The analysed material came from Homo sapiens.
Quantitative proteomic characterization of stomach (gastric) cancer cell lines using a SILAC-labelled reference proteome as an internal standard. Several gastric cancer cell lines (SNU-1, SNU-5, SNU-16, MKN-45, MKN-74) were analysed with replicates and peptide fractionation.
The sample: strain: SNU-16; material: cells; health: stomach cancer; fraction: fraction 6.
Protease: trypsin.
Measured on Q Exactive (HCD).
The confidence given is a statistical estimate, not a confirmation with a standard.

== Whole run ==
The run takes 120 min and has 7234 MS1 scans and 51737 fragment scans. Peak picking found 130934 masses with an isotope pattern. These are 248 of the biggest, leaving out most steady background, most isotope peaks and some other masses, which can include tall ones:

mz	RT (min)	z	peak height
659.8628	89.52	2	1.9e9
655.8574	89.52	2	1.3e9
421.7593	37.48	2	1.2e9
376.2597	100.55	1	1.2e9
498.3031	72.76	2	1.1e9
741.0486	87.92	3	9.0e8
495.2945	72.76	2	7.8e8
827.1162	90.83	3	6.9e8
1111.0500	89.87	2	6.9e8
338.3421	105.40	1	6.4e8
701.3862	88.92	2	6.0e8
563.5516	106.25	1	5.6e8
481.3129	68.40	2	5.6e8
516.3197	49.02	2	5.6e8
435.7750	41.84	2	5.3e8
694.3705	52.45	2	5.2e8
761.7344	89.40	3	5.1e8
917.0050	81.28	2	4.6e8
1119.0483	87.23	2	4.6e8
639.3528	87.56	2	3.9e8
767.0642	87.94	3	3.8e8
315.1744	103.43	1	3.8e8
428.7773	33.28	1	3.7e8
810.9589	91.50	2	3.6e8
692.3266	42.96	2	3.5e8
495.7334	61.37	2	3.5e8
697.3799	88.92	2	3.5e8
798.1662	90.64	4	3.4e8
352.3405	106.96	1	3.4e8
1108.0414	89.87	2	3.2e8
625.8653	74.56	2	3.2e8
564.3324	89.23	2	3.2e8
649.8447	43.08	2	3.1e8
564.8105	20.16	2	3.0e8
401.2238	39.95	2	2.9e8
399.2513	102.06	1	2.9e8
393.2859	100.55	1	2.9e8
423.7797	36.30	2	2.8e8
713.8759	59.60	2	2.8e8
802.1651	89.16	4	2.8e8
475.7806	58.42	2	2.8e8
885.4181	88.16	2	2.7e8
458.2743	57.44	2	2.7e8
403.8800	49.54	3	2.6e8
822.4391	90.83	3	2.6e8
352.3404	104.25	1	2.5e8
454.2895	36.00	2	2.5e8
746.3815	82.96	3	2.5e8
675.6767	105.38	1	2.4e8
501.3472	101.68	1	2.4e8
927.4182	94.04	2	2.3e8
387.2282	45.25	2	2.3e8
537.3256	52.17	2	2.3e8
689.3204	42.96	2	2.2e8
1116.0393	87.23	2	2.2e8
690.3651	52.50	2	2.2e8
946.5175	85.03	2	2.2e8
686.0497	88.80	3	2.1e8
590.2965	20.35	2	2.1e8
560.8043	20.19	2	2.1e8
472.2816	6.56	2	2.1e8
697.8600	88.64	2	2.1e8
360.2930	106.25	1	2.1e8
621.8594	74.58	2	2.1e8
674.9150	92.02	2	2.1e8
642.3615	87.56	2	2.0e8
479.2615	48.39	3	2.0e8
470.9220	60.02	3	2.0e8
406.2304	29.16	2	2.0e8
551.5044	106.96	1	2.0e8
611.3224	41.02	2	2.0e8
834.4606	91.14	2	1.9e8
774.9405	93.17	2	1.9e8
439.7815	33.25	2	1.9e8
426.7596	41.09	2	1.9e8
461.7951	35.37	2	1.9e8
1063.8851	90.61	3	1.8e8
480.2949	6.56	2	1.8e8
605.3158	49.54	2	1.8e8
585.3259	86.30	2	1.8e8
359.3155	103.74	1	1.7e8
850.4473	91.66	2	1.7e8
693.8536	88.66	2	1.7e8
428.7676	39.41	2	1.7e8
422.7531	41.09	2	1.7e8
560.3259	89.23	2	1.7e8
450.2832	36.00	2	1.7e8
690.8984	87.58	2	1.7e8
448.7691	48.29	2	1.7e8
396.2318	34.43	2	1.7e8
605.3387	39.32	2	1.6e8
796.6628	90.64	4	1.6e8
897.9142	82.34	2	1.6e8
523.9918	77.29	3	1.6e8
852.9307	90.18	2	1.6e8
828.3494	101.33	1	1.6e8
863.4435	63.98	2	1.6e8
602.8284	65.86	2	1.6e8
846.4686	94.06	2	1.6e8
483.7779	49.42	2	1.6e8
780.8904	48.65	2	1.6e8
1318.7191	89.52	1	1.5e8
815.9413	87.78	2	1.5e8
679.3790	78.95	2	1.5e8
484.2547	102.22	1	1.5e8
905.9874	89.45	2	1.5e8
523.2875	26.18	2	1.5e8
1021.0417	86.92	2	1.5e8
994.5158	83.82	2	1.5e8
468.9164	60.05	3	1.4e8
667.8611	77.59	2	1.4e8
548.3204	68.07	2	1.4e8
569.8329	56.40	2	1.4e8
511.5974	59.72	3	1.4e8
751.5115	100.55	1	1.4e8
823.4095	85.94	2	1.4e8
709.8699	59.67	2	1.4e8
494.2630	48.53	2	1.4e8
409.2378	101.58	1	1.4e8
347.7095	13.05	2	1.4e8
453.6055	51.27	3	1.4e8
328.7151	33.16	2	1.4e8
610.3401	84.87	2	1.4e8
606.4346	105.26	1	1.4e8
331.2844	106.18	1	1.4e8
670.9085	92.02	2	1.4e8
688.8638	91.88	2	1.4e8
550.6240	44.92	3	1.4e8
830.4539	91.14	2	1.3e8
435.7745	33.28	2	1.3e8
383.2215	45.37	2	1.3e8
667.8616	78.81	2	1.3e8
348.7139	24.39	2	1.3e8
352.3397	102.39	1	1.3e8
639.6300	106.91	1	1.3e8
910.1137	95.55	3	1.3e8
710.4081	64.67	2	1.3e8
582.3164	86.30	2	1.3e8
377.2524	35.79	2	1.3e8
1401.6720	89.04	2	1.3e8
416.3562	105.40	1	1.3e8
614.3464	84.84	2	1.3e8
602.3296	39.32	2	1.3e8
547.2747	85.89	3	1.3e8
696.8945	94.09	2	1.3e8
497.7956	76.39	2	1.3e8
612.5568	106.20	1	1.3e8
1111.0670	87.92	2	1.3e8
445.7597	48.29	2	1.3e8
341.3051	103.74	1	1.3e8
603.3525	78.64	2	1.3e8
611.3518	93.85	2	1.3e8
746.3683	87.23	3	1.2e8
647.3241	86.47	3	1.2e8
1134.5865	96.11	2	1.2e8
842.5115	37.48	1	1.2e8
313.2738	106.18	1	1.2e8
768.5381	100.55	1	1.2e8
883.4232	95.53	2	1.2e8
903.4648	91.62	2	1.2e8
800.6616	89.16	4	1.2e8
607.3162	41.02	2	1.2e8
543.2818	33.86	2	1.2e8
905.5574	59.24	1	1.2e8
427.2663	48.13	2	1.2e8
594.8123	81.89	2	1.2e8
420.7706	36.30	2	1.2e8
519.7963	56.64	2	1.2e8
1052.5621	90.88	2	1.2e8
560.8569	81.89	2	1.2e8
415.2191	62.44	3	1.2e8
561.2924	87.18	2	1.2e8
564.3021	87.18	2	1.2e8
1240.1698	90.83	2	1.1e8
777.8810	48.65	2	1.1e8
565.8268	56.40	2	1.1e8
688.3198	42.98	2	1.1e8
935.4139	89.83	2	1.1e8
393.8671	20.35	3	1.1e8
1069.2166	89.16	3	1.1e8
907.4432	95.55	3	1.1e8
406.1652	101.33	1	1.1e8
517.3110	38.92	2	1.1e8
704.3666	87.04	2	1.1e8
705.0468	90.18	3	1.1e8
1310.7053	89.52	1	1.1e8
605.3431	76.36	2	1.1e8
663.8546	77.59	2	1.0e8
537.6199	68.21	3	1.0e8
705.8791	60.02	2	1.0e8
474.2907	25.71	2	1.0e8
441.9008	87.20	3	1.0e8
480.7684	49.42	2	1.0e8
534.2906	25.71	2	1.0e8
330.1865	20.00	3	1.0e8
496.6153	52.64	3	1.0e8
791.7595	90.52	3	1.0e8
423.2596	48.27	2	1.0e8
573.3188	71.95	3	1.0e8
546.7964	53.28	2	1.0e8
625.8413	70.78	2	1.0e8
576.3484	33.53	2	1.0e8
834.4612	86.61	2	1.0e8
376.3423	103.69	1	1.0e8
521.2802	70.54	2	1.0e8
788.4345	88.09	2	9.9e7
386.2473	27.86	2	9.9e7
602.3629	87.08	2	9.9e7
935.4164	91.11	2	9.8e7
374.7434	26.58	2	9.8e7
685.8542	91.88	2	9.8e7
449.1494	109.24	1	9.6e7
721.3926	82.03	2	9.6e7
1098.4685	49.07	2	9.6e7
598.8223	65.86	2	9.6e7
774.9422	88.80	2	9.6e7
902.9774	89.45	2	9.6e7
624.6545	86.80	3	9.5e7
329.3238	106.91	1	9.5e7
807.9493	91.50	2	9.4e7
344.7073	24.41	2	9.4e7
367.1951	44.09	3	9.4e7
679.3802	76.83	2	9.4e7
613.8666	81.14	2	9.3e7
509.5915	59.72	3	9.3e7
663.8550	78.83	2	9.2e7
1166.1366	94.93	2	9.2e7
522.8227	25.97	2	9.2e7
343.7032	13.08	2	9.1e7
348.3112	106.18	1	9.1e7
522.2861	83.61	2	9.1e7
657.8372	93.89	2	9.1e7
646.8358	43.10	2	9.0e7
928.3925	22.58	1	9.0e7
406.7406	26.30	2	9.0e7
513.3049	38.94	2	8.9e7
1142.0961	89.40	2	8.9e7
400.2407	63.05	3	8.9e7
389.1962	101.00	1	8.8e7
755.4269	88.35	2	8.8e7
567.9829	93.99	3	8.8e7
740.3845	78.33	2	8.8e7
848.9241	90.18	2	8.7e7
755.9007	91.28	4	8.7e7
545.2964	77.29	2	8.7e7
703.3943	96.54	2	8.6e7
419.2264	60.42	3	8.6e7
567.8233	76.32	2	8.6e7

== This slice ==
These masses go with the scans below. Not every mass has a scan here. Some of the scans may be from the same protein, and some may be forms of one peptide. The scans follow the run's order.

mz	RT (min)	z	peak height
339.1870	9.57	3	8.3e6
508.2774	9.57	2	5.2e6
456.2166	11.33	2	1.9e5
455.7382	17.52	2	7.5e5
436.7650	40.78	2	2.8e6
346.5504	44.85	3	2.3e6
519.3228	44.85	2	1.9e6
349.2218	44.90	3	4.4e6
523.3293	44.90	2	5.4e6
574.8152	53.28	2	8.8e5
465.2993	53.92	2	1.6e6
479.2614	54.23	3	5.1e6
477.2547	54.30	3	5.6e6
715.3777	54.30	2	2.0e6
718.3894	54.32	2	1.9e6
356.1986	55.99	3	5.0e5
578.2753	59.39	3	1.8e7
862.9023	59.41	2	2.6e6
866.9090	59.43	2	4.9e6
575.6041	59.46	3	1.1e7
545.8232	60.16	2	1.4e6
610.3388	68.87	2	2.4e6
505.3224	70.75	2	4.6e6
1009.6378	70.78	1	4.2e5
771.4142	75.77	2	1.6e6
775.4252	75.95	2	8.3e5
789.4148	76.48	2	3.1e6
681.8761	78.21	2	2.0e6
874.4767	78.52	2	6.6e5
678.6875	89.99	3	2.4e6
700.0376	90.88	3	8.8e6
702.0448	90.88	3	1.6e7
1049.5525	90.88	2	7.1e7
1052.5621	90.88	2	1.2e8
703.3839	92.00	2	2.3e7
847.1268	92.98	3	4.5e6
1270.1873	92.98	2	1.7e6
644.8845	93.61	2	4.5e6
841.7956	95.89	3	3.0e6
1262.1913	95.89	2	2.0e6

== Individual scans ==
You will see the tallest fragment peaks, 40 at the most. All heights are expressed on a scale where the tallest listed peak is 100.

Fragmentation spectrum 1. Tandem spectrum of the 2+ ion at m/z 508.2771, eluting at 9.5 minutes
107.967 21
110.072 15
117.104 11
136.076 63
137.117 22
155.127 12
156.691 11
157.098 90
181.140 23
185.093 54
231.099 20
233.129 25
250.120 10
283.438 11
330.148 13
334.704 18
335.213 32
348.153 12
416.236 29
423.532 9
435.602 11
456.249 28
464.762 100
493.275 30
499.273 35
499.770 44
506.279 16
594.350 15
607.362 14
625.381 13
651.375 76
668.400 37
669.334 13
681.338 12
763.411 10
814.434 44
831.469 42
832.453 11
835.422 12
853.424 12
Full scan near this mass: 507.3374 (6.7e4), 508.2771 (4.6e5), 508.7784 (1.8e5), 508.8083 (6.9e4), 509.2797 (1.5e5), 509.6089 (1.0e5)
Marked peaks: imm Y (136.076); a2+ (157.098); y1+ (181.140); b2+ (185.093); b3-H2O+ (330.148); y7++ (334.704); y3+ (335.213); b3+ (348.153); y8++ (416.236); y9-NH3++ (456.249); y9++ (464.762); parent-H2O++ (499.273); parent-NH3++ (499.770); y6-NH3+ (594.350); y7-NH3+ (651.375); y7+ (668.400); b7+ (681.338); y8-NH3+ (814.434); y8+ (831.469); b9+ (835.422)
Candidate peptides:
1. SPYGGGR[Label:13C(6)]PGR[Label:13C(6)], 95%

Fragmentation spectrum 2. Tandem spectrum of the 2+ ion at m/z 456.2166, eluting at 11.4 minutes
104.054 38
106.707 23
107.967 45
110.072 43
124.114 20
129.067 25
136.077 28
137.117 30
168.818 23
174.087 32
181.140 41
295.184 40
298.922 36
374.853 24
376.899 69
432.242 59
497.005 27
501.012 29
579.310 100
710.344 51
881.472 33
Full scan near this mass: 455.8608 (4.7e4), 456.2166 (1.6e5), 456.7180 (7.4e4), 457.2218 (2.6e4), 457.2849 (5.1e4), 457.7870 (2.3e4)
Marked peaks: imm M (104.054); imm H (110.072); a2+ (174.087); y1+ (181.140); y2+ (295.184); y3+ (432.242); y4+ (579.310); y5+ (710.344)
Candidate peptides:
1. NSMFHNR[Label:13C(6)], 99%

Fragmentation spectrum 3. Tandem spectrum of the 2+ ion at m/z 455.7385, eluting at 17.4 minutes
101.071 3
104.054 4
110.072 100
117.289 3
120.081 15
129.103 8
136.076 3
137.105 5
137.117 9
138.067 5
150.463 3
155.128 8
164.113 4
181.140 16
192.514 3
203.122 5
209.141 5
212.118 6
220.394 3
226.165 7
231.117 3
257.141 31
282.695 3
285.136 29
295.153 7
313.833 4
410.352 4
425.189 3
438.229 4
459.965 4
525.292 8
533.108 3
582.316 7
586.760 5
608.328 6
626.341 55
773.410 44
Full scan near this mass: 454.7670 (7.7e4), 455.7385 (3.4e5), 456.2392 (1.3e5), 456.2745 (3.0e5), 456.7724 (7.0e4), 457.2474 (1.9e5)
Marked peaks: imm M (104.054); imm H (110.072); imm F (120.081); y1-NH3+ (164.113); y1+ (181.140); internal VM-CO (203.122); internal VM (231.117); a2+ (257.141); b2+ (285.136); y2-NH3+ (295.153); y5+ (525.292); y6-H2O+ (608.328); y6+ (626.341); y7+ (773.410)
Candidate peptides:
1. HFTGGVMR[Label:13C(6)], 99%

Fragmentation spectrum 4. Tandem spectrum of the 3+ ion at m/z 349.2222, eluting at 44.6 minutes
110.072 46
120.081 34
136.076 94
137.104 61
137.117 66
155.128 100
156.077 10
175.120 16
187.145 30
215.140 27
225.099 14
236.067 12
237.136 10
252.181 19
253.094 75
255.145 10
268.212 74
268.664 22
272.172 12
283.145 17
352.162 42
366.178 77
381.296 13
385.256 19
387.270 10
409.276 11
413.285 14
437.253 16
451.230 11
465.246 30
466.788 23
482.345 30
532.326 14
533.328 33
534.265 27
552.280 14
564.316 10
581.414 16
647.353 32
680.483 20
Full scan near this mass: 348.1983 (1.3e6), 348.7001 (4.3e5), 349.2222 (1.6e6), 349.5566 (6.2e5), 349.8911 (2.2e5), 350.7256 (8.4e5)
Marked peaks: imm H (110.072); y1-H2O+ (137.117); y1+ (155.128); y2+ (268.212); internal DHV (352.162); b3+ (366.178); y3+ (381.296); y7++ (409.276); a4+ (437.253); internal DHVV (451.230); b4+ (465.246); y8++ (466.788); y4+ (482.345); b5+ (564.316); y5+ (581.414); b6-H2O+ (647.353); y6+ (680.483)
Candidate peptides:
1. LDHVVTIIK[Label:13C(6)15N(2)], 99%

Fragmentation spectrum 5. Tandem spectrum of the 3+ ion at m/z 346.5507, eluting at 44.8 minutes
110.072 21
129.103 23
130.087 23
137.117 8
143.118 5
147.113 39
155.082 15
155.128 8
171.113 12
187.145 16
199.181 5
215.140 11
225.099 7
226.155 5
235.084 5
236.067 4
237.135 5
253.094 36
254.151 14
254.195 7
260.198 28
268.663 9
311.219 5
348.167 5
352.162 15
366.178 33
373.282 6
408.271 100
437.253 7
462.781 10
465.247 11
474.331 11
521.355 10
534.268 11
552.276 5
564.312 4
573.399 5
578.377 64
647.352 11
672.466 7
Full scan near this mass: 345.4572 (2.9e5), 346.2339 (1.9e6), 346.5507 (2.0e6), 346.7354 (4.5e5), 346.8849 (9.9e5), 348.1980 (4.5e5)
Against scan 4, the neutral mass is about 8.01 Da lighter. Recurring here: that scan's b3+, b4+ and b5+. Moved by the same mass: that scan's y1+ to 147.113, y2+ to 260.198, y3+ to 373.282, y4+ to 474.331, y5+ to 573.399.
Marked peaks: imm H (110.072); y1-H2O+ (129.103); y1-NH3+ (130.087); y1+ (147.113); y3++ (187.145); y2+ (260.198); b3-H2O+ (348.167); internal DHV (352.162); b3+ (366.178); y3+ (373.282); a4+ (437.253); y8++ (462.781); b4+ (465.247); y4+ (474.331); b5+ (564.312); y5+ (573.399); b6-H2O+ (647.352); y6+ (672.466)
Candidate peptides:
1. LDHVVTIIK, 99%

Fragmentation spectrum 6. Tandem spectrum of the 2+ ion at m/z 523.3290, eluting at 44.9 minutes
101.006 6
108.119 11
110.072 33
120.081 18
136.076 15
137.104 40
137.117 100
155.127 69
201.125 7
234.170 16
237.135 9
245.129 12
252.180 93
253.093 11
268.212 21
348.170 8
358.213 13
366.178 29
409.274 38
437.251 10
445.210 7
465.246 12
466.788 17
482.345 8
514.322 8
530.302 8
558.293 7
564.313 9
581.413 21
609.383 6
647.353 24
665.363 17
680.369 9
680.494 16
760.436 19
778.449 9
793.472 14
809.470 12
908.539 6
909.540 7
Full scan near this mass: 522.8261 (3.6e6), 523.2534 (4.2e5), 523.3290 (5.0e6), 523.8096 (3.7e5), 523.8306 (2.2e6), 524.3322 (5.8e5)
The same neutral mass as scan 4, at another charge and at about the same time. The peaks in common include scan 4's b4+, b5+, y1+, y2+, y4+, y5+, y7++ and y8++.
Marked peaks: imm H (110.072); y1-H2O+ (137.117); y1+ (155.127); a2+ (201.125); internal HV (237.135); internal DH (253.093); y2+ (268.212); b3-H2O+ (348.170); b3+ (366.178); y7++ (409.274); a4+ (437.251); b4+ (465.246); y8++ (466.788); y4+ (482.345); parent-H2O++ (514.322); b5+ (564.313); y5+ (581.413); b6-H2O+ (647.353); b6+ (665.363); b7-H2O+ (760.436); b7+ (778.449)
Candidate peptides:
1. LDHVVTIIK[Label:13C(6)15N(2)], 99%

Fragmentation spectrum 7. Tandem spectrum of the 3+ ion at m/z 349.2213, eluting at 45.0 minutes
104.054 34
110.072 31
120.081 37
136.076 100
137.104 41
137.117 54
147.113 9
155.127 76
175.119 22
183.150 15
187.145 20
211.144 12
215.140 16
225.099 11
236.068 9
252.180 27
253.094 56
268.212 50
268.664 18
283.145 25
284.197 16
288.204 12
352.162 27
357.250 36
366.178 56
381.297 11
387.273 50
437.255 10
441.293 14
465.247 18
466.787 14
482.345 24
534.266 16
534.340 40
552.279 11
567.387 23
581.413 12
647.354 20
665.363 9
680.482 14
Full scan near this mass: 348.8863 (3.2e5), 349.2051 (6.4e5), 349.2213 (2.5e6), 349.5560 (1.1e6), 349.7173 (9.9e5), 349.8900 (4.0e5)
Same neutral mass as scan 6, in a different charge state and at about the same time. Shared peaks include that scan's b3+, b4+, b6+, y1+, y2+, y4+, y5+ and y8++.
Marked peaks: imm H (110.072); y1-H2O+ (137.117); y1+ (155.127); y2+ (268.212); internal DHV (352.162); b3+ (366.178); y3+ (381.297); a4+ (437.255); b4+ (465.247); y8++ (466.787); y4+ (482.345); y5+ (581.413); b6-H2O+ (647.354); b6+ (665.363); y6+ (680.482)
Candidate peptides:
1. LDHVVTIIK[Label:13C(6)15N(2)], 99%

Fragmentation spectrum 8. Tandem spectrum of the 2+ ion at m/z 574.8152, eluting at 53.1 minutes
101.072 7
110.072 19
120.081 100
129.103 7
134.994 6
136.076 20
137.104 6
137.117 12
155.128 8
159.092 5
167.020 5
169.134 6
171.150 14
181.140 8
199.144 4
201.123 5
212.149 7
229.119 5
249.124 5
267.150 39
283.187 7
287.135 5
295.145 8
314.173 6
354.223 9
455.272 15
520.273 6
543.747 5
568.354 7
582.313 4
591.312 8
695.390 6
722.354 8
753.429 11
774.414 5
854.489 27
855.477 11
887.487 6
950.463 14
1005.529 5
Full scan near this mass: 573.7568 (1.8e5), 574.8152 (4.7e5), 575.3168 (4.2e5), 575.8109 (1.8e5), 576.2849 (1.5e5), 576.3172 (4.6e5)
Marked peaks: imm Q (101.072); imm F (120.081); y1-H2O+ (137.117); y1+ (155.128); y2+ (212.149); internal FT (249.124); a2+ (267.150); y3+ (283.187); internal TGQ (287.135); b2+ (295.145); y4+ (354.223); y5+ (455.272); y6+ (568.354); y8+ (753.429); y9+ (854.489)
Candidate peptides:
1. FFTGQITAAGK[Label:13C(6)15N(2)], 99%

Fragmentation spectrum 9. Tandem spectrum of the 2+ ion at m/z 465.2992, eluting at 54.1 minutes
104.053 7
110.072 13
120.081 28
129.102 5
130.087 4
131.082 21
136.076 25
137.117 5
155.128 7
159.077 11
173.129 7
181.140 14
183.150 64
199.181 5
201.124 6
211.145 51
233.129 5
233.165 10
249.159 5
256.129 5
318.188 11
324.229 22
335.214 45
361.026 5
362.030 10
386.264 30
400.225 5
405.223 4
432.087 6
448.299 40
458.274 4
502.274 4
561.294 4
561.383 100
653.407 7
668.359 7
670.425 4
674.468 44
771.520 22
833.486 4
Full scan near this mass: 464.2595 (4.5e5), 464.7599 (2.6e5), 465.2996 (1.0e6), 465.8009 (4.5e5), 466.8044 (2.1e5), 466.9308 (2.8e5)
Marked peaks: a2+ (131.082); b2+ (159.077); y1+ (181.140); internal PL-CO (183.150); internal PL (211.145); b3+ (256.129); y3-NH3+ (318.188); internal PLL (324.229); y3+ (335.214); y7++ (386.264); y4+ (448.299); y5+ (561.383); y6+ (674.468); y7+ (771.520)
Candidate peptides:
1. SAPLLLPGR[Label:13C(6)], 99%

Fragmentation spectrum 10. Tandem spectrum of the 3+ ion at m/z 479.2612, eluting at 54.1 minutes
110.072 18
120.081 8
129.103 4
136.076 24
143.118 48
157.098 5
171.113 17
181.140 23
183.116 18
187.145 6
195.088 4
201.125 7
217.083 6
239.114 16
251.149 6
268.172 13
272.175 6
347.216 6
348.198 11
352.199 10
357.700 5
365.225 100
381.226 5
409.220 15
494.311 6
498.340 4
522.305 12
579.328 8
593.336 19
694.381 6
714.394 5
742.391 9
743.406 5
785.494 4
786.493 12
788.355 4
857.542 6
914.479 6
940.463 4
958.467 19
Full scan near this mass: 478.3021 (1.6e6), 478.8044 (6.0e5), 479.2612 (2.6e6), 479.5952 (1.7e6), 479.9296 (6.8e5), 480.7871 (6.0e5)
Marked peaks: imm H (110.072); imm Y (136.076); a2+ (143.118); b2+ (171.113); y1+ (181.140); y3++ (183.116); internal TD (217.083); internal TH (239.114); y2-NH3+ (251.149); y2+ (268.172); y3-H2O+ (347.216); y3-NH3+ (348.198); internal ITH (352.199); y3+ (365.225); a4+ (381.226); b4+ (409.220); a5+ (494.311); b5+ (522.305); b6+ (579.328); y5+ (593.336); y6+ (694.381); a7+ (714.394); b7+ (742.391); y8+ (914.479); b9-H2O+ (940.463); b9+ (958.467)
Candidate peptides:
1. GITHIGYTDLPSR[Label:13C(6)], 99%

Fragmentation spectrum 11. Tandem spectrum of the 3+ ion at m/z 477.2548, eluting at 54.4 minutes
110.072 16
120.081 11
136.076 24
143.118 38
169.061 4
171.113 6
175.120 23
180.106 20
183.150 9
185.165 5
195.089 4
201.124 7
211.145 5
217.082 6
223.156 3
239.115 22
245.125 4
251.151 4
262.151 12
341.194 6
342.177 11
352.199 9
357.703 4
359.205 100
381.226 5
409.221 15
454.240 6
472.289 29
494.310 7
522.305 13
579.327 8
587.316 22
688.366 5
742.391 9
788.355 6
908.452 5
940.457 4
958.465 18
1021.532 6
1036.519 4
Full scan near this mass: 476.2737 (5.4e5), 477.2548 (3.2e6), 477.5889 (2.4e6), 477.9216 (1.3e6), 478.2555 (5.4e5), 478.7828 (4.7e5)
Compared with scan 10, the neutral mass is about 6.02 Da lighter. Shared peaks include that scan's b2+, b4+, b5+, b6+, b7+ and b9+. Moved by the same mass, divided by the ion's charge: scan 10's y1+ to 175.120, y2+ to 262.151, y3+ to 359.205, y3++ to 180.106, y5+ to 587.316.
Marked peaks: imm H (110.072); imm Y (136.076); a2+ (143.118); b2+ (171.113); y1+ (175.120); y3++ (180.106); internal LP-CO (183.150); internal LP (211.145); internal TD (217.082); internal HI-CO (223.156); internal TH (239.115); y2-NH3+ (245.125); internal HI (251.151); y2+ (262.151); y3-H2O+ (341.194); y3-NH3+ (342.177); internal ITH (352.199); y3+ (359.205); a4+ (381.226); b4+ (409.221); y4+ (472.289); a5+ (494.310); b5+ (522.305); b6+ (579.327); y5+ (587.316); y6+ (688.366); b7+ (742.391); y8+ (908.452); b9-H2O+ (940.457); b9+ (958.465); y9+ (1021.532)
Candidate peptides:
1. GITHIGYTDLPSR, 99%

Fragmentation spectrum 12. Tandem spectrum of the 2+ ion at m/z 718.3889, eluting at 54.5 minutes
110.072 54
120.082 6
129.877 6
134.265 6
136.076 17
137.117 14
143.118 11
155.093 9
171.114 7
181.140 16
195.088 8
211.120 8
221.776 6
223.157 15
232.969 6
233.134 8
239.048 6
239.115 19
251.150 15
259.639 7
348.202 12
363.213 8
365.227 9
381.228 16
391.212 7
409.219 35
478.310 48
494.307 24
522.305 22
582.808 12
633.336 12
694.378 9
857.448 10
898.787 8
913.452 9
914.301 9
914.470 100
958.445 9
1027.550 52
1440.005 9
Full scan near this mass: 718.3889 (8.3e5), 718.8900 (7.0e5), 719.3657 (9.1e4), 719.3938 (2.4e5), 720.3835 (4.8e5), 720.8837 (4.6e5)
Same neutral mass as scan 10, in a different charge state and at about the same time. Shared peaks include that scan's b2+, b4+, b5+, y1+, y3+, y6+ and y8+.
Marked peaks: imm H (110.072); imm Y (136.076); a2+ (143.118); b2+ (171.114); y1+ (181.140); internal TH-CO (211.120); internal HI-CO (223.157); internal TH (239.115); internal HI (251.150); y3-NH3+ (348.202); y3+ (365.227); a4+ (381.228); b4-H2O+ (391.212); b4+ (409.219); y4+ (478.310); a5+ (494.307); b5+ (522.305); y10++ (582.808); y11++ (633.336); y6+ (694.378); y7+ (857.448); y8+ (914.470); y9+ (1027.550)
Candidate peptides:
1. GITHIGYTDLPSR[Label:13C(6)], 99%

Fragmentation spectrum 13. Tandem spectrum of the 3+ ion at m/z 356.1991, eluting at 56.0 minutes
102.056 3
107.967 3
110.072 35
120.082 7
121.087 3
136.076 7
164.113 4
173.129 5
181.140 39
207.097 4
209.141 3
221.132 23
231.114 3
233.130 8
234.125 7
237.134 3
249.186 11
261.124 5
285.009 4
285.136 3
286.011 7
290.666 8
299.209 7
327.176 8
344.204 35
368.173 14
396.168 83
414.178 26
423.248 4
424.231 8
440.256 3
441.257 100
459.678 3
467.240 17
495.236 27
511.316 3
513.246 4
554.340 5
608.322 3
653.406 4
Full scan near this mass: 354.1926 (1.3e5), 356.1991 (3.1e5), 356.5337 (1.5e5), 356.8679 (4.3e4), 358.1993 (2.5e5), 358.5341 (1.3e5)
Marked peaks: a1+ (102.056); imm H (110.072); imm F (120.082); imm Y (136.076); y1-NH3+ (164.113); y1+ (181.140); internal HV-CO (209.141); y3++ (221.132); internal PY-CO (233.130); internal HV (237.134); internal PY (261.124); internal FH (285.136); y2-NH3+ (327.176); y2+ (344.204); b3-H2O+ (396.168); b3+ (414.178); y3-H2O+ (423.248); y3-NH3+ (424.231); y3+ (441.257); b4-H2O+ (495.236); b4+ (513.246); y4+ (554.340); b5-H2O+ (608.322); y5+ (653.406)
Candidate peptides:
1. EFHVLPYR[Label:13C(6)], 99%

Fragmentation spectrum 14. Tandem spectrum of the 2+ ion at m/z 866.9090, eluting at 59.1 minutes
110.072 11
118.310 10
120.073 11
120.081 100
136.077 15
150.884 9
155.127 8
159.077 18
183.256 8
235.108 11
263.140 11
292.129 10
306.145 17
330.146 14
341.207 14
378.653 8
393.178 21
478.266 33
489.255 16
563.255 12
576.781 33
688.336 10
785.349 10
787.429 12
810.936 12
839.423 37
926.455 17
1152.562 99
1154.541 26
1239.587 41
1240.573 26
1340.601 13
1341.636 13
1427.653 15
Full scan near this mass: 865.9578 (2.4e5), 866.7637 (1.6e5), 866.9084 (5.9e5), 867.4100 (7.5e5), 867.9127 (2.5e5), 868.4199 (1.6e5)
Marked peaks: imm H (110.072); imm F (120.081); imm Y (136.077); y1+ (155.127); b2+ (159.077); internal FS (235.108); internal GFS (292.129); b3+ (306.145); y2+ (341.207); b4+ (393.178); y3+ (478.266); y9++ (576.781); y6+ (839.423); y7+ (926.455); y9+ (1152.562); y10+ (1239.587); y12+ (1427.653)
Candidate peptides:
1. TGFSTSPESPYTHWK[Label:13C(6)15N(2)], 99%

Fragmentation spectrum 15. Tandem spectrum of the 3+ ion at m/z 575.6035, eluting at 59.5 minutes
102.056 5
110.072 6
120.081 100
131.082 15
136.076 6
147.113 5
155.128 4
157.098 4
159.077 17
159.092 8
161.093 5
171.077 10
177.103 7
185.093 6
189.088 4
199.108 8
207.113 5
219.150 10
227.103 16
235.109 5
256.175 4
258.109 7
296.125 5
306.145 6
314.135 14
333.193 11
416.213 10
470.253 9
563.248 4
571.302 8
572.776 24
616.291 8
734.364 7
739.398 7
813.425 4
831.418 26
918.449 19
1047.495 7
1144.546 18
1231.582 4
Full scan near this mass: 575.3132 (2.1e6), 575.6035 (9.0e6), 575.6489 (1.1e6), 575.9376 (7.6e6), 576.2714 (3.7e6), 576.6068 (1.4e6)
Against scan 14, the neutral mass is about 8.01 Da lighter. The peaks in common include scan 14's b2+ and b3+. Moved by the same mass: that scan's y1+ to 147.113, y2+ to 333.193, y3+ to 470.253, y6+ to 831.418, y7+ to 918.449.
Marked peaks: imm E (102.056); imm H (110.072); imm F (120.081); a2+ (131.082); imm Y (136.076); y1+ (147.113); internal SP-CO (157.098); b2+ (159.077); imm W (159.092); internal ST-CO (161.093); internal ST-H2O (171.077); internal SP (185.093); internal ST (189.088); internal PE-CO (199.108); internal FS-CO (207.113); internal PE (227.103); internal FS (235.109); internal SPE-H2O (296.125); b3+ (306.145); internal SPE (314.135); y2+ (333.193); y6++ (416.213); y3+ (470.253); b6-H2O+ (563.248); y4+ (571.302); y9++ (572.776); y10++ (616.291); y5+ (734.364); y6+ (831.418); y7+ (918.449); y8+ (1047.495); y9+ (1144.546); y10+ (1231.582)
Candidate peptides:
1. TGFSTSPESPYTHWK, 99%

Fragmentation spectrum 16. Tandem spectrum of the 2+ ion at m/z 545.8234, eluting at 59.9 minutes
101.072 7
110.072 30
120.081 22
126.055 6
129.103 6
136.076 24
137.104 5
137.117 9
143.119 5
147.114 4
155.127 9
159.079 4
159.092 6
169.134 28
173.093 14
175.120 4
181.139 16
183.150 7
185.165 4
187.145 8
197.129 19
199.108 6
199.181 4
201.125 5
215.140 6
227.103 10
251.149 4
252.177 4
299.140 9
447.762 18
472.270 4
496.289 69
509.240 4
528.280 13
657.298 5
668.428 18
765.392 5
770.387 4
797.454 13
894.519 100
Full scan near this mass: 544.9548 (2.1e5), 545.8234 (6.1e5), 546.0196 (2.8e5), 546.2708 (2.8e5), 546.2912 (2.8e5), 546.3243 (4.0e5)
Marked peaks: imm Q (101.072); imm F (120.081); a2+ (169.134); y1+ (181.139); b2+ (197.129); internal PE-CO (199.108); internal PE (227.103); y7++ (447.762); y8++ (496.289); y5+ (668.428); y7+ (894.519)
Candidate peptides:
1. VPPEFLVQR[Label:13C(6)], 99%

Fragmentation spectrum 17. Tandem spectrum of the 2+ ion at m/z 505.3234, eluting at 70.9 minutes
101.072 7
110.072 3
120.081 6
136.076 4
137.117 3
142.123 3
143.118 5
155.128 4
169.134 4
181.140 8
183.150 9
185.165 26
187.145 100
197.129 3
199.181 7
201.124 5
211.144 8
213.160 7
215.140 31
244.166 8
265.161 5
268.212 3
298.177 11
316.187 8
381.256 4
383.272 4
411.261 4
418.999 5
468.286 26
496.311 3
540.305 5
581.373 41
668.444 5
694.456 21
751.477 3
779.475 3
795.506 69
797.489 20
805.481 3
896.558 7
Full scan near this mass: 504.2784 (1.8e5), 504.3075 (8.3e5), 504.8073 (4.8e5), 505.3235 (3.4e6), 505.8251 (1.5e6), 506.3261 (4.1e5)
Marked peaks: y1+ (181.140); a2+ (187.145); b2-H2O+ (197.129); internal LS (201.124); b2+ (215.140); y2-NH3+ (265.161); b3-H2O+ (298.177); b3+ (316.187); y3+ (381.256); b4-H2O+ (411.261); y4+ (468.286); parent-H2O++ (496.311); y5+ (581.373); y6+ (694.456); y7+ (795.506)
Candidate peptides:
1. TLTLLSVTR[Label:13C(6)], 99%

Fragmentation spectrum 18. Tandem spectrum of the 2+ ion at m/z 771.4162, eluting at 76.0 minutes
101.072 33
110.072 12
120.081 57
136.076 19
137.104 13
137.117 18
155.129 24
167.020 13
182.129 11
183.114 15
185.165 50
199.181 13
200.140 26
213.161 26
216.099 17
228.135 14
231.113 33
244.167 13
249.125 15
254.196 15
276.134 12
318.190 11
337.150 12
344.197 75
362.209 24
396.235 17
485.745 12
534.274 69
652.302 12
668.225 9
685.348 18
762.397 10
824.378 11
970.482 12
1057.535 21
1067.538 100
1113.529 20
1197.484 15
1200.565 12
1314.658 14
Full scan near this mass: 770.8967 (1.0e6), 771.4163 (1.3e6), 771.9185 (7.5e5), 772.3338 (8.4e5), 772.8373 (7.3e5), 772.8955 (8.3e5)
Marked peaks: imm F (120.081); b2-H2O+ (231.113); y2+ (244.167); b2+ (249.125); b3-H2O+ (344.197); b3+ (362.209); y10++ (485.745); y11++ (534.274); y7+ (685.348); y10+ (970.482); y11+ (1067.538)
Candidate peptides:
1. FTLLPPTSPGDTAPK, 90%

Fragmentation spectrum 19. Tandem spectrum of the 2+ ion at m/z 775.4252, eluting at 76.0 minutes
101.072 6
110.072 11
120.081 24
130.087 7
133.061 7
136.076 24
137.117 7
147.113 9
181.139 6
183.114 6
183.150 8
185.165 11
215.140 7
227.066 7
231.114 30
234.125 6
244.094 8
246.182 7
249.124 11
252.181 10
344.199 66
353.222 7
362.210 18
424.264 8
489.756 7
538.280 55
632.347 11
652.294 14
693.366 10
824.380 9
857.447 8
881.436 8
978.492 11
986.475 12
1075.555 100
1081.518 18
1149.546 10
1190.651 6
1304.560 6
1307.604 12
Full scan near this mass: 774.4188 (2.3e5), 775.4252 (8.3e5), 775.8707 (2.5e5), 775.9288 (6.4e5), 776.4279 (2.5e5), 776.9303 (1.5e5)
Compared with scan 18, the neutral mass is about 8.02 Da heavier. Recurring here: that scan's b2+ and b3+. Moved by the same mass, divided by the ion's charge: that scan's y2+ to 252.181, y7+ to 693.366, y10+ to 978.492, y10++ to 489.756, y11+ to 1075.555.
Marked peaks: imm F (120.081); y1-H2O+ (137.117); internal TL (215.140); b2-H2O+ (231.114); b2+ (249.124); y2+ (252.181); b3-H2O+ (344.199); b3+ (362.210); y4+ (424.264); y10++ (489.756); y11++ (538.280); y7+ (693.366); y9+ (881.436); y10+ (978.492); y11+ (1075.555)
Candidate peptides:
1. FTLLPPTSPGDTAPK[Label:13C(6)15N(2)], 99%

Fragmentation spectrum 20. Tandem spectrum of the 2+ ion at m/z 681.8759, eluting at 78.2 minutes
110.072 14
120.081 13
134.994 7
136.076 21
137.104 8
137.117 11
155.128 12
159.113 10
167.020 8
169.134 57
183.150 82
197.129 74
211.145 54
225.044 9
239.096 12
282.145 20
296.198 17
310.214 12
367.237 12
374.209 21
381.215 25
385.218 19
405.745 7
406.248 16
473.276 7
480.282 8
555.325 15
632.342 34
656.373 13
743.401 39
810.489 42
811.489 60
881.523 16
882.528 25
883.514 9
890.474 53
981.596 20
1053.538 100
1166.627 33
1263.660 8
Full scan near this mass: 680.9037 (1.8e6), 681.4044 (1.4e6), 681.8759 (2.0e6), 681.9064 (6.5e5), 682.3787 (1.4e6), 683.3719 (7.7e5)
Marked peaks: imm F (120.081); imm Y (136.076); y1-H2O+ (137.117); y1+ (155.128); a2+ (169.134); internal PI-CO (183.150); b2+ (197.129); internal PI (211.145); b3+ (310.214); internal PIY (374.209); y3+ (385.218); b4+ (473.276); y5+ (555.325); y11++ (632.342); y6+ (656.373); y7+ (743.401); y8+ (890.474); y9+ (1053.538); y10+ (1166.627)
Candidate peptides:
1. VPIYFSTGLTEK[Label:13C(6)15N(2)], 99%

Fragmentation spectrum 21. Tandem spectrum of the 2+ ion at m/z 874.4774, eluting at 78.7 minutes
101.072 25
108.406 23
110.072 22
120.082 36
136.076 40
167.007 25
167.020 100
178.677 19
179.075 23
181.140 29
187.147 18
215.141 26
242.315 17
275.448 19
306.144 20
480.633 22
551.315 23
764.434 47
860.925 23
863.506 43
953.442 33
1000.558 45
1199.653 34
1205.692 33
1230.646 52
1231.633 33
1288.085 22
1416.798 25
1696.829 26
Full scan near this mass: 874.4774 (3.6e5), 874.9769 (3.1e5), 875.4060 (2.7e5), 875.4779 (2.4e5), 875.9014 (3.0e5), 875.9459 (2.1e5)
Marked peaks: imm H (110.072); imm F (120.082); y1+ (181.140); b3+ (306.144); y5+ (551.315); y8+ (764.434); y9+ (863.506); y10+ (1000.558); y12+ (1230.646)
Candidate peptides:
1. FGTVLTEHVAAAELGAR[Label:13C(6)], 90%

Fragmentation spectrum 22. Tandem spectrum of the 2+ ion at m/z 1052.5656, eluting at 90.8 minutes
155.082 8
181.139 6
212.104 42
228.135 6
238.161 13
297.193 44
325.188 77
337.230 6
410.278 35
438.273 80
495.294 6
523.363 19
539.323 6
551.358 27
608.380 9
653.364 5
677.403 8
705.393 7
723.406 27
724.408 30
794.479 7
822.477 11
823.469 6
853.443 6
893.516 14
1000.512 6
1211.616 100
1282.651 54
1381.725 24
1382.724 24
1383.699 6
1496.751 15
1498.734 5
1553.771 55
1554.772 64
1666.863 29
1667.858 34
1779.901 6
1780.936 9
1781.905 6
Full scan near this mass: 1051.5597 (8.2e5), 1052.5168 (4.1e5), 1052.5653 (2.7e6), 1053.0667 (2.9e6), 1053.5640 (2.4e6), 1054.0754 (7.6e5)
Marked peaks: b2+ (155.082); y1+ (181.139); b3+ (212.104); internal GGL (228.135); y2+ (238.161); a4+ (297.193); b4+ (325.188); y3+ (337.230); a5+ (410.278); b5+ (438.273); a6+ (523.363); y5+ (539.323); b6+ (551.358); b7+ (608.380); y6+ (653.364); b8-H2O+ (705.393); b8+ (723.406); y7+ (724.408); a9+ (794.479); b9+ (822.477); y8+ (853.443); b10+ (893.516); y9+ (1000.512); y11+ (1211.616); y12+ (1282.651); y13+ (1381.725); y13+ M+1 (1382.724); y14+ (1496.751); y15+ (1553.771); y15+ M+1 (1554.772); b17+ (1666.863); b17+ M+1 (1667.858)
Candidate peptides:
1. PGGLLLGDVAPNFEANTTVGR[Label:13C(6)], 99%

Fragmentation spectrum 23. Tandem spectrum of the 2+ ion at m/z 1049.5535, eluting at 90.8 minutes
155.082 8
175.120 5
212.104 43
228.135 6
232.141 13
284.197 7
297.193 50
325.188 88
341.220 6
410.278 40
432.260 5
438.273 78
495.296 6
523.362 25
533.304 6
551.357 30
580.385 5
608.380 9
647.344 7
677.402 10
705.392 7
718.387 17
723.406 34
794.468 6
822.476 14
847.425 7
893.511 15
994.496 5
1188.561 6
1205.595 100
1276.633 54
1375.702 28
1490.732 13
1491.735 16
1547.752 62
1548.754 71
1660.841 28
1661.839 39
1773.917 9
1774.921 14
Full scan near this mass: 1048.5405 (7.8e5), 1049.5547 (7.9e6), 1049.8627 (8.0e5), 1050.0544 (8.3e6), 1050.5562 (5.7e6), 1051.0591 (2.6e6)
Relative to scan 22, this peptide measures about 6.02 Da lighter. Recurring here: scan 22's b3+, b4+, b5+, b6+, b7+, b8+, b9+ and b10+. Shifted by that mass: scan 22's y1+ to 175.120, y2+ to 232.141, y5+ to 533.304, y6+ to 647.344, y7+ to 718.387.
Marked peaks: b2+ (155.082); y1+ (175.120); b3+ (212.104); internal GGL (228.135); y2+ (232.141); internal GLL (284.197); a4+ (297.193); b4+ (325.188); internal GGLL (341.220); a5+ (410.278); y4+ (432.260); b5+ (438.273); a6+ (523.362); y5+ (533.304); b6+ (551.357); a7+ (580.385); b7+ (608.380); y6+ (647.344); b8-H2O+ (705.392); y7+ (718.387); b8+ (723.406); b9+ (822.476); y8+ (847.425); b10+ (893.511); y9+ (994.496); y11-NH3+ (1188.561); y11+ (1205.595); y12+ (1276.633); y13+ (1375.702); y14+ (1490.732); y14+ M+1 (1491.735); y15+ (1547.752); y15+ M+1 (1548.754); y16+ (1660.841); y16+ M+1 (1661.839); y17+ (1773.917); y17+ M+1 (1774.921)
Candidate peptides:
1. PGGLLLGDVAPNFEANTTVGR, 99%

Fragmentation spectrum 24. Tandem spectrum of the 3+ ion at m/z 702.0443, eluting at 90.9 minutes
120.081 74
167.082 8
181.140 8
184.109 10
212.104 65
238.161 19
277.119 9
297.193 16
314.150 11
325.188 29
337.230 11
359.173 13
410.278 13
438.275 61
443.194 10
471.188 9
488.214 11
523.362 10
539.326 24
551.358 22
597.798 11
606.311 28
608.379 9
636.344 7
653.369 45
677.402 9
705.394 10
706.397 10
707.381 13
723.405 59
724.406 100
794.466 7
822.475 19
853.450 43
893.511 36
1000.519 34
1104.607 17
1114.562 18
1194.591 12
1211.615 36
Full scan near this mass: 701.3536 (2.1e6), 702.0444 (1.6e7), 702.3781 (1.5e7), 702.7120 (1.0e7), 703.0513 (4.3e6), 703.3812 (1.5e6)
The same neutral mass as scan 22, in a different charge state and at about the same time. The peaks in common include that scan's y2+, y3+, y5+, y6+, y7+, y8+, y9+ and y11+.
Marked peaks: imm F (120.081); y1+ (181.140); a3+ (184.109); b3+ (212.104); y2+ (238.161); internal FE (277.119); a4+ (297.193); b4+ (325.188); y3+ (337.230); internal PNF (359.173); a5+ (410.278); b5+ (438.275); internal PNFE (488.214); a6+ (523.362); y5+ (539.326); b6+ (551.358); y11-NH3++ (597.798); y11++ (606.311); b7+ (608.379); y6-NH3+ (636.344); y6+ (653.369); b8-H2O+ (705.394); y7-H2O+ (706.397); y7-NH3+ (707.381); b8+ (723.405); y7+ (724.406); b9+ (822.475); y8+ (853.450); b10+ (893.511); y9+ (1000.519); b12+ (1104.607); y10+ (1114.562); y11-NH3+ (1194.591); y11+ (1211.615)
Candidate peptides:
1. PGGLLLGDVAPNFEANTTVGR[Label:13C(6)], 99%

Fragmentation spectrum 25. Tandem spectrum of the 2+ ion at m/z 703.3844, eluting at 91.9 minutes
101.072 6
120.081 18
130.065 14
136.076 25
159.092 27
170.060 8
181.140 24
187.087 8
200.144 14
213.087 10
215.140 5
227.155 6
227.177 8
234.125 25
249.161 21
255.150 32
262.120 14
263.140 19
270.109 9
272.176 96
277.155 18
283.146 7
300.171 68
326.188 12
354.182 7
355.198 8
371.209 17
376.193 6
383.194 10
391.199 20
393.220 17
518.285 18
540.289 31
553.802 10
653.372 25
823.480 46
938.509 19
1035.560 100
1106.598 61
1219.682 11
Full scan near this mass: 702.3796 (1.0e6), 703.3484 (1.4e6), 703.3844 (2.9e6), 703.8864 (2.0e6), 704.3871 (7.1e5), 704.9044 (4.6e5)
Marked peaks: imm F (120.081); imm W (159.092); y1+ (181.140); internal PD (213.087); internal LI (227.177); internal PDG (270.109); a2+ (272.176); b2+ (300.171); b3+ (371.209); y3-NH3+ (376.193); internal PDGL (383.194); y3+ (393.220); y9++ (518.285); y4+ (540.289); y10++ (553.802); y5+ (653.372); y7+ (823.480); y8+ (938.509); y9+ (1035.560); y10+ (1106.598); y11+ (1219.682)
Candidate peptides:
1. WLAPDGLIFPDR[Label:13C(6)], 99%

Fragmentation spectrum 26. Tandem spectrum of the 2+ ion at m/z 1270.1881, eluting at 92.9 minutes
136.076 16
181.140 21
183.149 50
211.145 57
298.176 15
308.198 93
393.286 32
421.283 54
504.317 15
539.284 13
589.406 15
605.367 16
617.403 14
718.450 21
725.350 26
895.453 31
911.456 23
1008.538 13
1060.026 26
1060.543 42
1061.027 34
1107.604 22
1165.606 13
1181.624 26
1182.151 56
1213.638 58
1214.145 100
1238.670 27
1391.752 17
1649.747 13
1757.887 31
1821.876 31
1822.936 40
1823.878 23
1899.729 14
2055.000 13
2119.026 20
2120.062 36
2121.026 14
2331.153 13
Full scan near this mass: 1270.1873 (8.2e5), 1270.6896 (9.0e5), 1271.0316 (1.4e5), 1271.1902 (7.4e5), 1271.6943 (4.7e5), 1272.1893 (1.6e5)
Marked peaks: y1+ (181.140); a2+ (183.149); b2+ (211.145); internal PVT (298.176); b3+ (308.198); a4+ (393.286); b4+ (421.283); internal PPLPV (504.317); y5+ (539.284); a6+ (589.406); internal PPLPVT (605.367); b6+ (617.403); b7+ (718.450); y7+ (725.350); y9+ (895.453); y19++ (911.456); y10+ (1008.538); y22++ (1060.026); y11+ (1107.604); y25++ (1213.638); y25++ M+1 (1214.145); y15+ (1391.752); y19+ (1821.876)
Candidate peptides:
1. LPPLPVTPGM[Oxidation]EGAGVVIAVGEGVSDR[Label:13C(6)], 98%

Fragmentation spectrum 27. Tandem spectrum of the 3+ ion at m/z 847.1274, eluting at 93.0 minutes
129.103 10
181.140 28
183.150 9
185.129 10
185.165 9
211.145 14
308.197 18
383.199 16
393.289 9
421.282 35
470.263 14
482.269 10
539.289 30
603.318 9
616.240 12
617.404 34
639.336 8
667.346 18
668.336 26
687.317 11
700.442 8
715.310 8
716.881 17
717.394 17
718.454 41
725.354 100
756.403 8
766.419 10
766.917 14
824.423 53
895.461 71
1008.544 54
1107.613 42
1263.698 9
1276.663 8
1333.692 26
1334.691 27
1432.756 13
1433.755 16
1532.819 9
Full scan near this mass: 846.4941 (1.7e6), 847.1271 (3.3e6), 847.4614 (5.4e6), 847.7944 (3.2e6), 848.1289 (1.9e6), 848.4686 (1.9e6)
Same neutral mass as scan 26, at another charge and at about the same time. Shared peaks include scan 26's b6+, b7+, y1+, y5+, y7+, y9+, y10+ and y11+.
Marked peaks: y1+ (181.140); a2+ (183.150); internal IA (185.129); b2+ (211.145); b3+ (308.197); y3+ (383.199); a4+ (393.289); b4+ (421.282); y4+ (482.269); y5+ (539.289); b6+ (617.404); y6+ (668.336); b7-H2O+ (700.442); b7+ (718.454); y7+ (725.354); y8+ (824.423); y9+ (895.461); y10+ (1008.544); y11+ (1107.613); y13+ (1263.698); b13+ (1276.663); b14+ (1333.692); b14+ M+1 (1334.691); b15+ (1432.756); b15+ M+1 (1433.755)
Candidate peptides:
1. LPPLPVTPGM[Oxidation]EGAGVVIAVGEGVSDR[Label:13C(6)], 95%

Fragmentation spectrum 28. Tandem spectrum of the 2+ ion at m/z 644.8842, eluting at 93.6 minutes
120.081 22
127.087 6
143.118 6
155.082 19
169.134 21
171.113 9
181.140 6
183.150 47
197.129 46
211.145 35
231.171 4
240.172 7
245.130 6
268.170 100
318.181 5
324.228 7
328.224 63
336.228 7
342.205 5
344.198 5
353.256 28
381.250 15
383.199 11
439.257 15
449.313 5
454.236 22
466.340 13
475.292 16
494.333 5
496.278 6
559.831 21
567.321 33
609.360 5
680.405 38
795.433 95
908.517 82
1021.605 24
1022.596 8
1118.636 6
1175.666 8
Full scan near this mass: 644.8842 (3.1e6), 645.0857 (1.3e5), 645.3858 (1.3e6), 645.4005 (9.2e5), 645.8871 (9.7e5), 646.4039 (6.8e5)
Marked peaks: internal GP-CO (127.087); a2+ (143.118); internal GP (155.082); b2+ (171.113); y1+ (181.140); internal PL-CO (183.150); internal PL (211.145); a3+ (240.172); b3+ (268.170); internal PLL (324.228); internal LLD (342.205); a4+ (353.256); b4+ (381.250); y3+ (383.199); internal PLLD (439.257); y4+ (454.236); a5+ (466.340); b5+ (494.333); y10++ (559.831); y5+ (567.321); b6+ (609.360); y6+ (680.405); y7+ (795.433); y8+ (908.517); b10+ (1021.605); y11+ (1175.666)
Candidate peptides:
1. LGPLLDILADSR[Label:13C(6)], 99%

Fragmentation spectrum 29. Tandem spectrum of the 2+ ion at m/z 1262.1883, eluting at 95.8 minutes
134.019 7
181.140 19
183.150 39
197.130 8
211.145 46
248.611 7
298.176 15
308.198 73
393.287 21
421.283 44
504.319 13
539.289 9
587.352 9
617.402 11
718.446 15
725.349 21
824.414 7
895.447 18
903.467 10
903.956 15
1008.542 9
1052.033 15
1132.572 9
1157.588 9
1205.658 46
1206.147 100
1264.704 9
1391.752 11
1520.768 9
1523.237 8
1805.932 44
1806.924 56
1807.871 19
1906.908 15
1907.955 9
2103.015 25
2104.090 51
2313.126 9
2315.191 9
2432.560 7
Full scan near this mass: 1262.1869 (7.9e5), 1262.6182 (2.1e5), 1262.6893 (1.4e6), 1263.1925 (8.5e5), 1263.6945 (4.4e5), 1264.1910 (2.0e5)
Compared with scan 27, the neutral mass is about 16.00 Da lighter. Shared peaks include that scan's b6+, b7+, y1+, y5+, y7+, y8+, y9+ and y10+.
Marked peaks: y1+ (181.140); a2+ (183.150); internal PV (197.130); b2+ (211.145); internal PVT (298.176); b3+ (308.198); a4+ (393.287); b4+ (421.283); internal PPLPV (504.319); y5+ (539.289); b6+ (617.402); b7+ (718.446); y7+ (725.349); y8+ (824.414); y9+ (895.447); y19++ (903.467); y10+ (1008.542); y22++ (1052.033); y25++ (1205.658); y15+ (1391.752); y19+ (1805.932); y19+ M+1 (1806.924)
Candidate peptides:
1. LPPLPVTPGMEGAGVVIAVGEGVSDR[Label:13C(6)], 99%

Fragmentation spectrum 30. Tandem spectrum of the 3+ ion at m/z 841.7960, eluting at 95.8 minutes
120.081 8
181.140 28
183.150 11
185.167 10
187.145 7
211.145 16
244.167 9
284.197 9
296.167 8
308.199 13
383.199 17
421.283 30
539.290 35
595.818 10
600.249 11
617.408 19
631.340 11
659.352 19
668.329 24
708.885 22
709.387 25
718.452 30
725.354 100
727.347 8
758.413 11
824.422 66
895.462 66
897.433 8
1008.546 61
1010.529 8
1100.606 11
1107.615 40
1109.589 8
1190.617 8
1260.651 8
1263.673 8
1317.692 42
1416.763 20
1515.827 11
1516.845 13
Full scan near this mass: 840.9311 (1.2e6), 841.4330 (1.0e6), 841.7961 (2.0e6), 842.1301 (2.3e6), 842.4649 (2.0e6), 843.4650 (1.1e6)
Same neutral mass as scan 29, in a different charge state and at about the same time. Recurring here: scan 29's b6+, b7+, y1+, y5+, y7+, y8+, y9+ and y10+.
Marked peaks: y1+ (181.140); a2+ (183.150); b2+ (211.145); internal VIA (284.197); y2+ (296.167); b3+ (308.199); y3+ (383.199); b4+ (421.283); y5+ (539.290); b6+ (617.408); y6+ (668.329); b7+ (718.452); y7+ (725.354); y8+ (824.422); y9+ (895.462); y10+ (1008.546); y11+ (1107.615); b14+ (1317.692); b15+ (1416.763); b16+ (1515.827)
Candidate peptides:
1. LPPLPVTPGMEGAGVVIAVGEGVSDR[Label:13C(6)], 98%

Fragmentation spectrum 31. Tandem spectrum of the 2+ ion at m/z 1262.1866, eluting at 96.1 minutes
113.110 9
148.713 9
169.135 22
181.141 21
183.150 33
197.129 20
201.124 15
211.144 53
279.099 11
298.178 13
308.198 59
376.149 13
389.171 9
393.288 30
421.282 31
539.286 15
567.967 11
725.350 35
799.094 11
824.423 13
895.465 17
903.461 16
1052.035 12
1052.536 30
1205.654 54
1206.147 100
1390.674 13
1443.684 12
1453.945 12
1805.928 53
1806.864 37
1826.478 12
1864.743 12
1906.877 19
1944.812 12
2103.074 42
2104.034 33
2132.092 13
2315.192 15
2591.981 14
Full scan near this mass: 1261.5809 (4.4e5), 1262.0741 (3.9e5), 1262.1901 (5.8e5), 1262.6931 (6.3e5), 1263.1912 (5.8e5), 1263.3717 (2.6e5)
Same precursor as scan 29 and at about the same time. The peaks in common include that scan's y5+, y7+, y8+, y9+, y19+, y19++, y22++ and y25++.
Marked peaks: internal PV-CO (169.135); y1+ (181.141); a2+ (183.150); internal PV (197.129); internal VT (201.124); b2+ (211.144); internal PVT (298.178); b3+ (308.198); a4+ (393.288); b4+ (421.282); y5+ (539.286); y7+ (725.350); y8+ (824.423); y9+ (895.465); y19++ (903.461); y22++ (1052.035); y22++ M+1 (1052.536); y25++ (1205.654); y25++ M+1 (1206.147); y19+ (1805.928); y22+ (2103.074)
Candidate peptides:
1. LPPLPVTPGMEGAGVVIAVGEGVSDR[Label:13C(6)], 90%

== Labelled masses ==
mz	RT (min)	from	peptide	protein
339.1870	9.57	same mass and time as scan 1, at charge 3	SPYGGGR[Label:13C(6)]PGR[Label:13C(6)]	RPS9
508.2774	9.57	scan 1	SPYGGGR[Label:13C(6)]PGR[Label:13C(6)]	RPS9
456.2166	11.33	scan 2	NSMFHNR[Label:13C(6)]	PRMT1
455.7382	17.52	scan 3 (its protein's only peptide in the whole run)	HFTGGVMR[Label:13C(6)]	HELLS (rests on one peptide)
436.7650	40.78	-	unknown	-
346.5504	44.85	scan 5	LDHVVTIIK	PRMT1
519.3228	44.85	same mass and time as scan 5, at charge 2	LDHVVTIIK	PRMT1
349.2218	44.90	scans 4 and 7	LDHVVTIIK[Label:13C(6)15N(2)]	PRMT1
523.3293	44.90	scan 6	LDHVVTIIK[Label:13C(6)15N(2)]	PRMT1
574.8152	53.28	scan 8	FFTGQITAAGK[Label:13C(6)15N(2)]	NNT
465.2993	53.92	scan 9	SAPLLLPGR[Label:13C(6)]	NNT
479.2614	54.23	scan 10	GITHIGYTDLPSR[Label:13C(6)]	NNT
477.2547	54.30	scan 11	GITHIGYTDLPSR	NNT
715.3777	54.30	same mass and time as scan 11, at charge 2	GITHIGYTDLPSR	NNT
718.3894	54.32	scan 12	GITHIGYTDLPSR[Label:13C(6)]	NNT
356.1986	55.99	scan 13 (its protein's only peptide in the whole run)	EFHVLPYR[Label:13C(6)]	ODR4 (rests on one peptide)
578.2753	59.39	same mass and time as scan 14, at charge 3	TGFSTSPESPYTHWK[Label:13C(6)15N(2)]	PRMT1
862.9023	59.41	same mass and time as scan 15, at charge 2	TGFSTSPESPYTHWK	PRMT1
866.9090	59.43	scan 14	TGFSTSPESPYTHWK[Label:13C(6)15N(2)]	PRMT1
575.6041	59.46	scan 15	TGFSTSPESPYTHWK	PRMT1
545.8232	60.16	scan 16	VPPEFLVQR[Label:13C(6)]	MOGS
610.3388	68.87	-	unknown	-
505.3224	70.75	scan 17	TLTLLSVTR[Label:13C(6)]	CEACAM5 (or a close relative)
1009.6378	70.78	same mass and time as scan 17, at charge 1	TLTLLSVTR[Label:13C(6)]	CEACAM5 (or a close relative)
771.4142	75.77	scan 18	FTLLPPTSPGDTAPK	MOGS
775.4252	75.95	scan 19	FTLLPPTSPGDTAPK[Label:13C(6)15N(2)]	MOGS
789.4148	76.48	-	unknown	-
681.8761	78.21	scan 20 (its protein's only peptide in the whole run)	VPIYFSTGLTEK[Label:13C(6)15N(2)]	INTS11 (rests on one peptide)
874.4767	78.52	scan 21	FGTVLTEHVAAAELGAR[Label:13C(6)]	DNPH1
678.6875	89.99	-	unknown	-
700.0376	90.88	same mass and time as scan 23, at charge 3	PGGLLLGDVAPNFEANTTVGR	PRDX6
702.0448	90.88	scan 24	PGGLLLGDVAPNFEANTTVGR[Label:13C(6)]	PRDX6
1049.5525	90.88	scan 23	PGGLLLGDVAPNFEANTTVGR	PRDX6
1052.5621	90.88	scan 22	PGGLLLGDVAPNFEANTTVGR[Label:13C(6)]	PRDX6
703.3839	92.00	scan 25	WLAPDGLIFPDR[Label:13C(6)]	PRMT1
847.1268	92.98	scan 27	LPPLPVTPGM[Oxidation]EGAGVVIAVGEGVSDR[Label:13C(6)]	VAT1
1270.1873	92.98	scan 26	LPPLPVTPGM[Oxidation]EGAGVVIAVGEGVSDR[Label:13C(6)]	VAT1
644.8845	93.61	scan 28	LGPLLDILADSR[Label:13C(6)]	MOGS
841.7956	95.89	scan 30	LPPLPVTPGMEGAGVVIAVGEGVSDR[Label:13C(6)]	VAT1
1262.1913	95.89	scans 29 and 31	LPPLPVTPGMEGAGVVIAVGEGVSDR[Label:13C(6)]	VAT1

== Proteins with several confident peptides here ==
- Scans 2, 4, 5, 6, 7, 14, 15 and 25: 4 peptides of Protein arginine N-methyltransferase 1 (PRMT1, Q99873). These scans cover residues 78-84, 135-143, 184-195 and 299-313 of its 371 residues.
- Scans 8, 9, 10, 11 and 12: 3 peptides of NAD(P) transhydrogenase, mitochondrial (NNT, Q13423). These scans cover residues 214-224, 367-379 and 769-777 of its 1086 residues.
- Scans 16, 18, 19 and 28: 3 peptides of Mannosyl-oligosaccharide glucosidase (MOGS, Q13724). These scans cover residues 242-256, 498-506 and 709-720 of its 837 residues.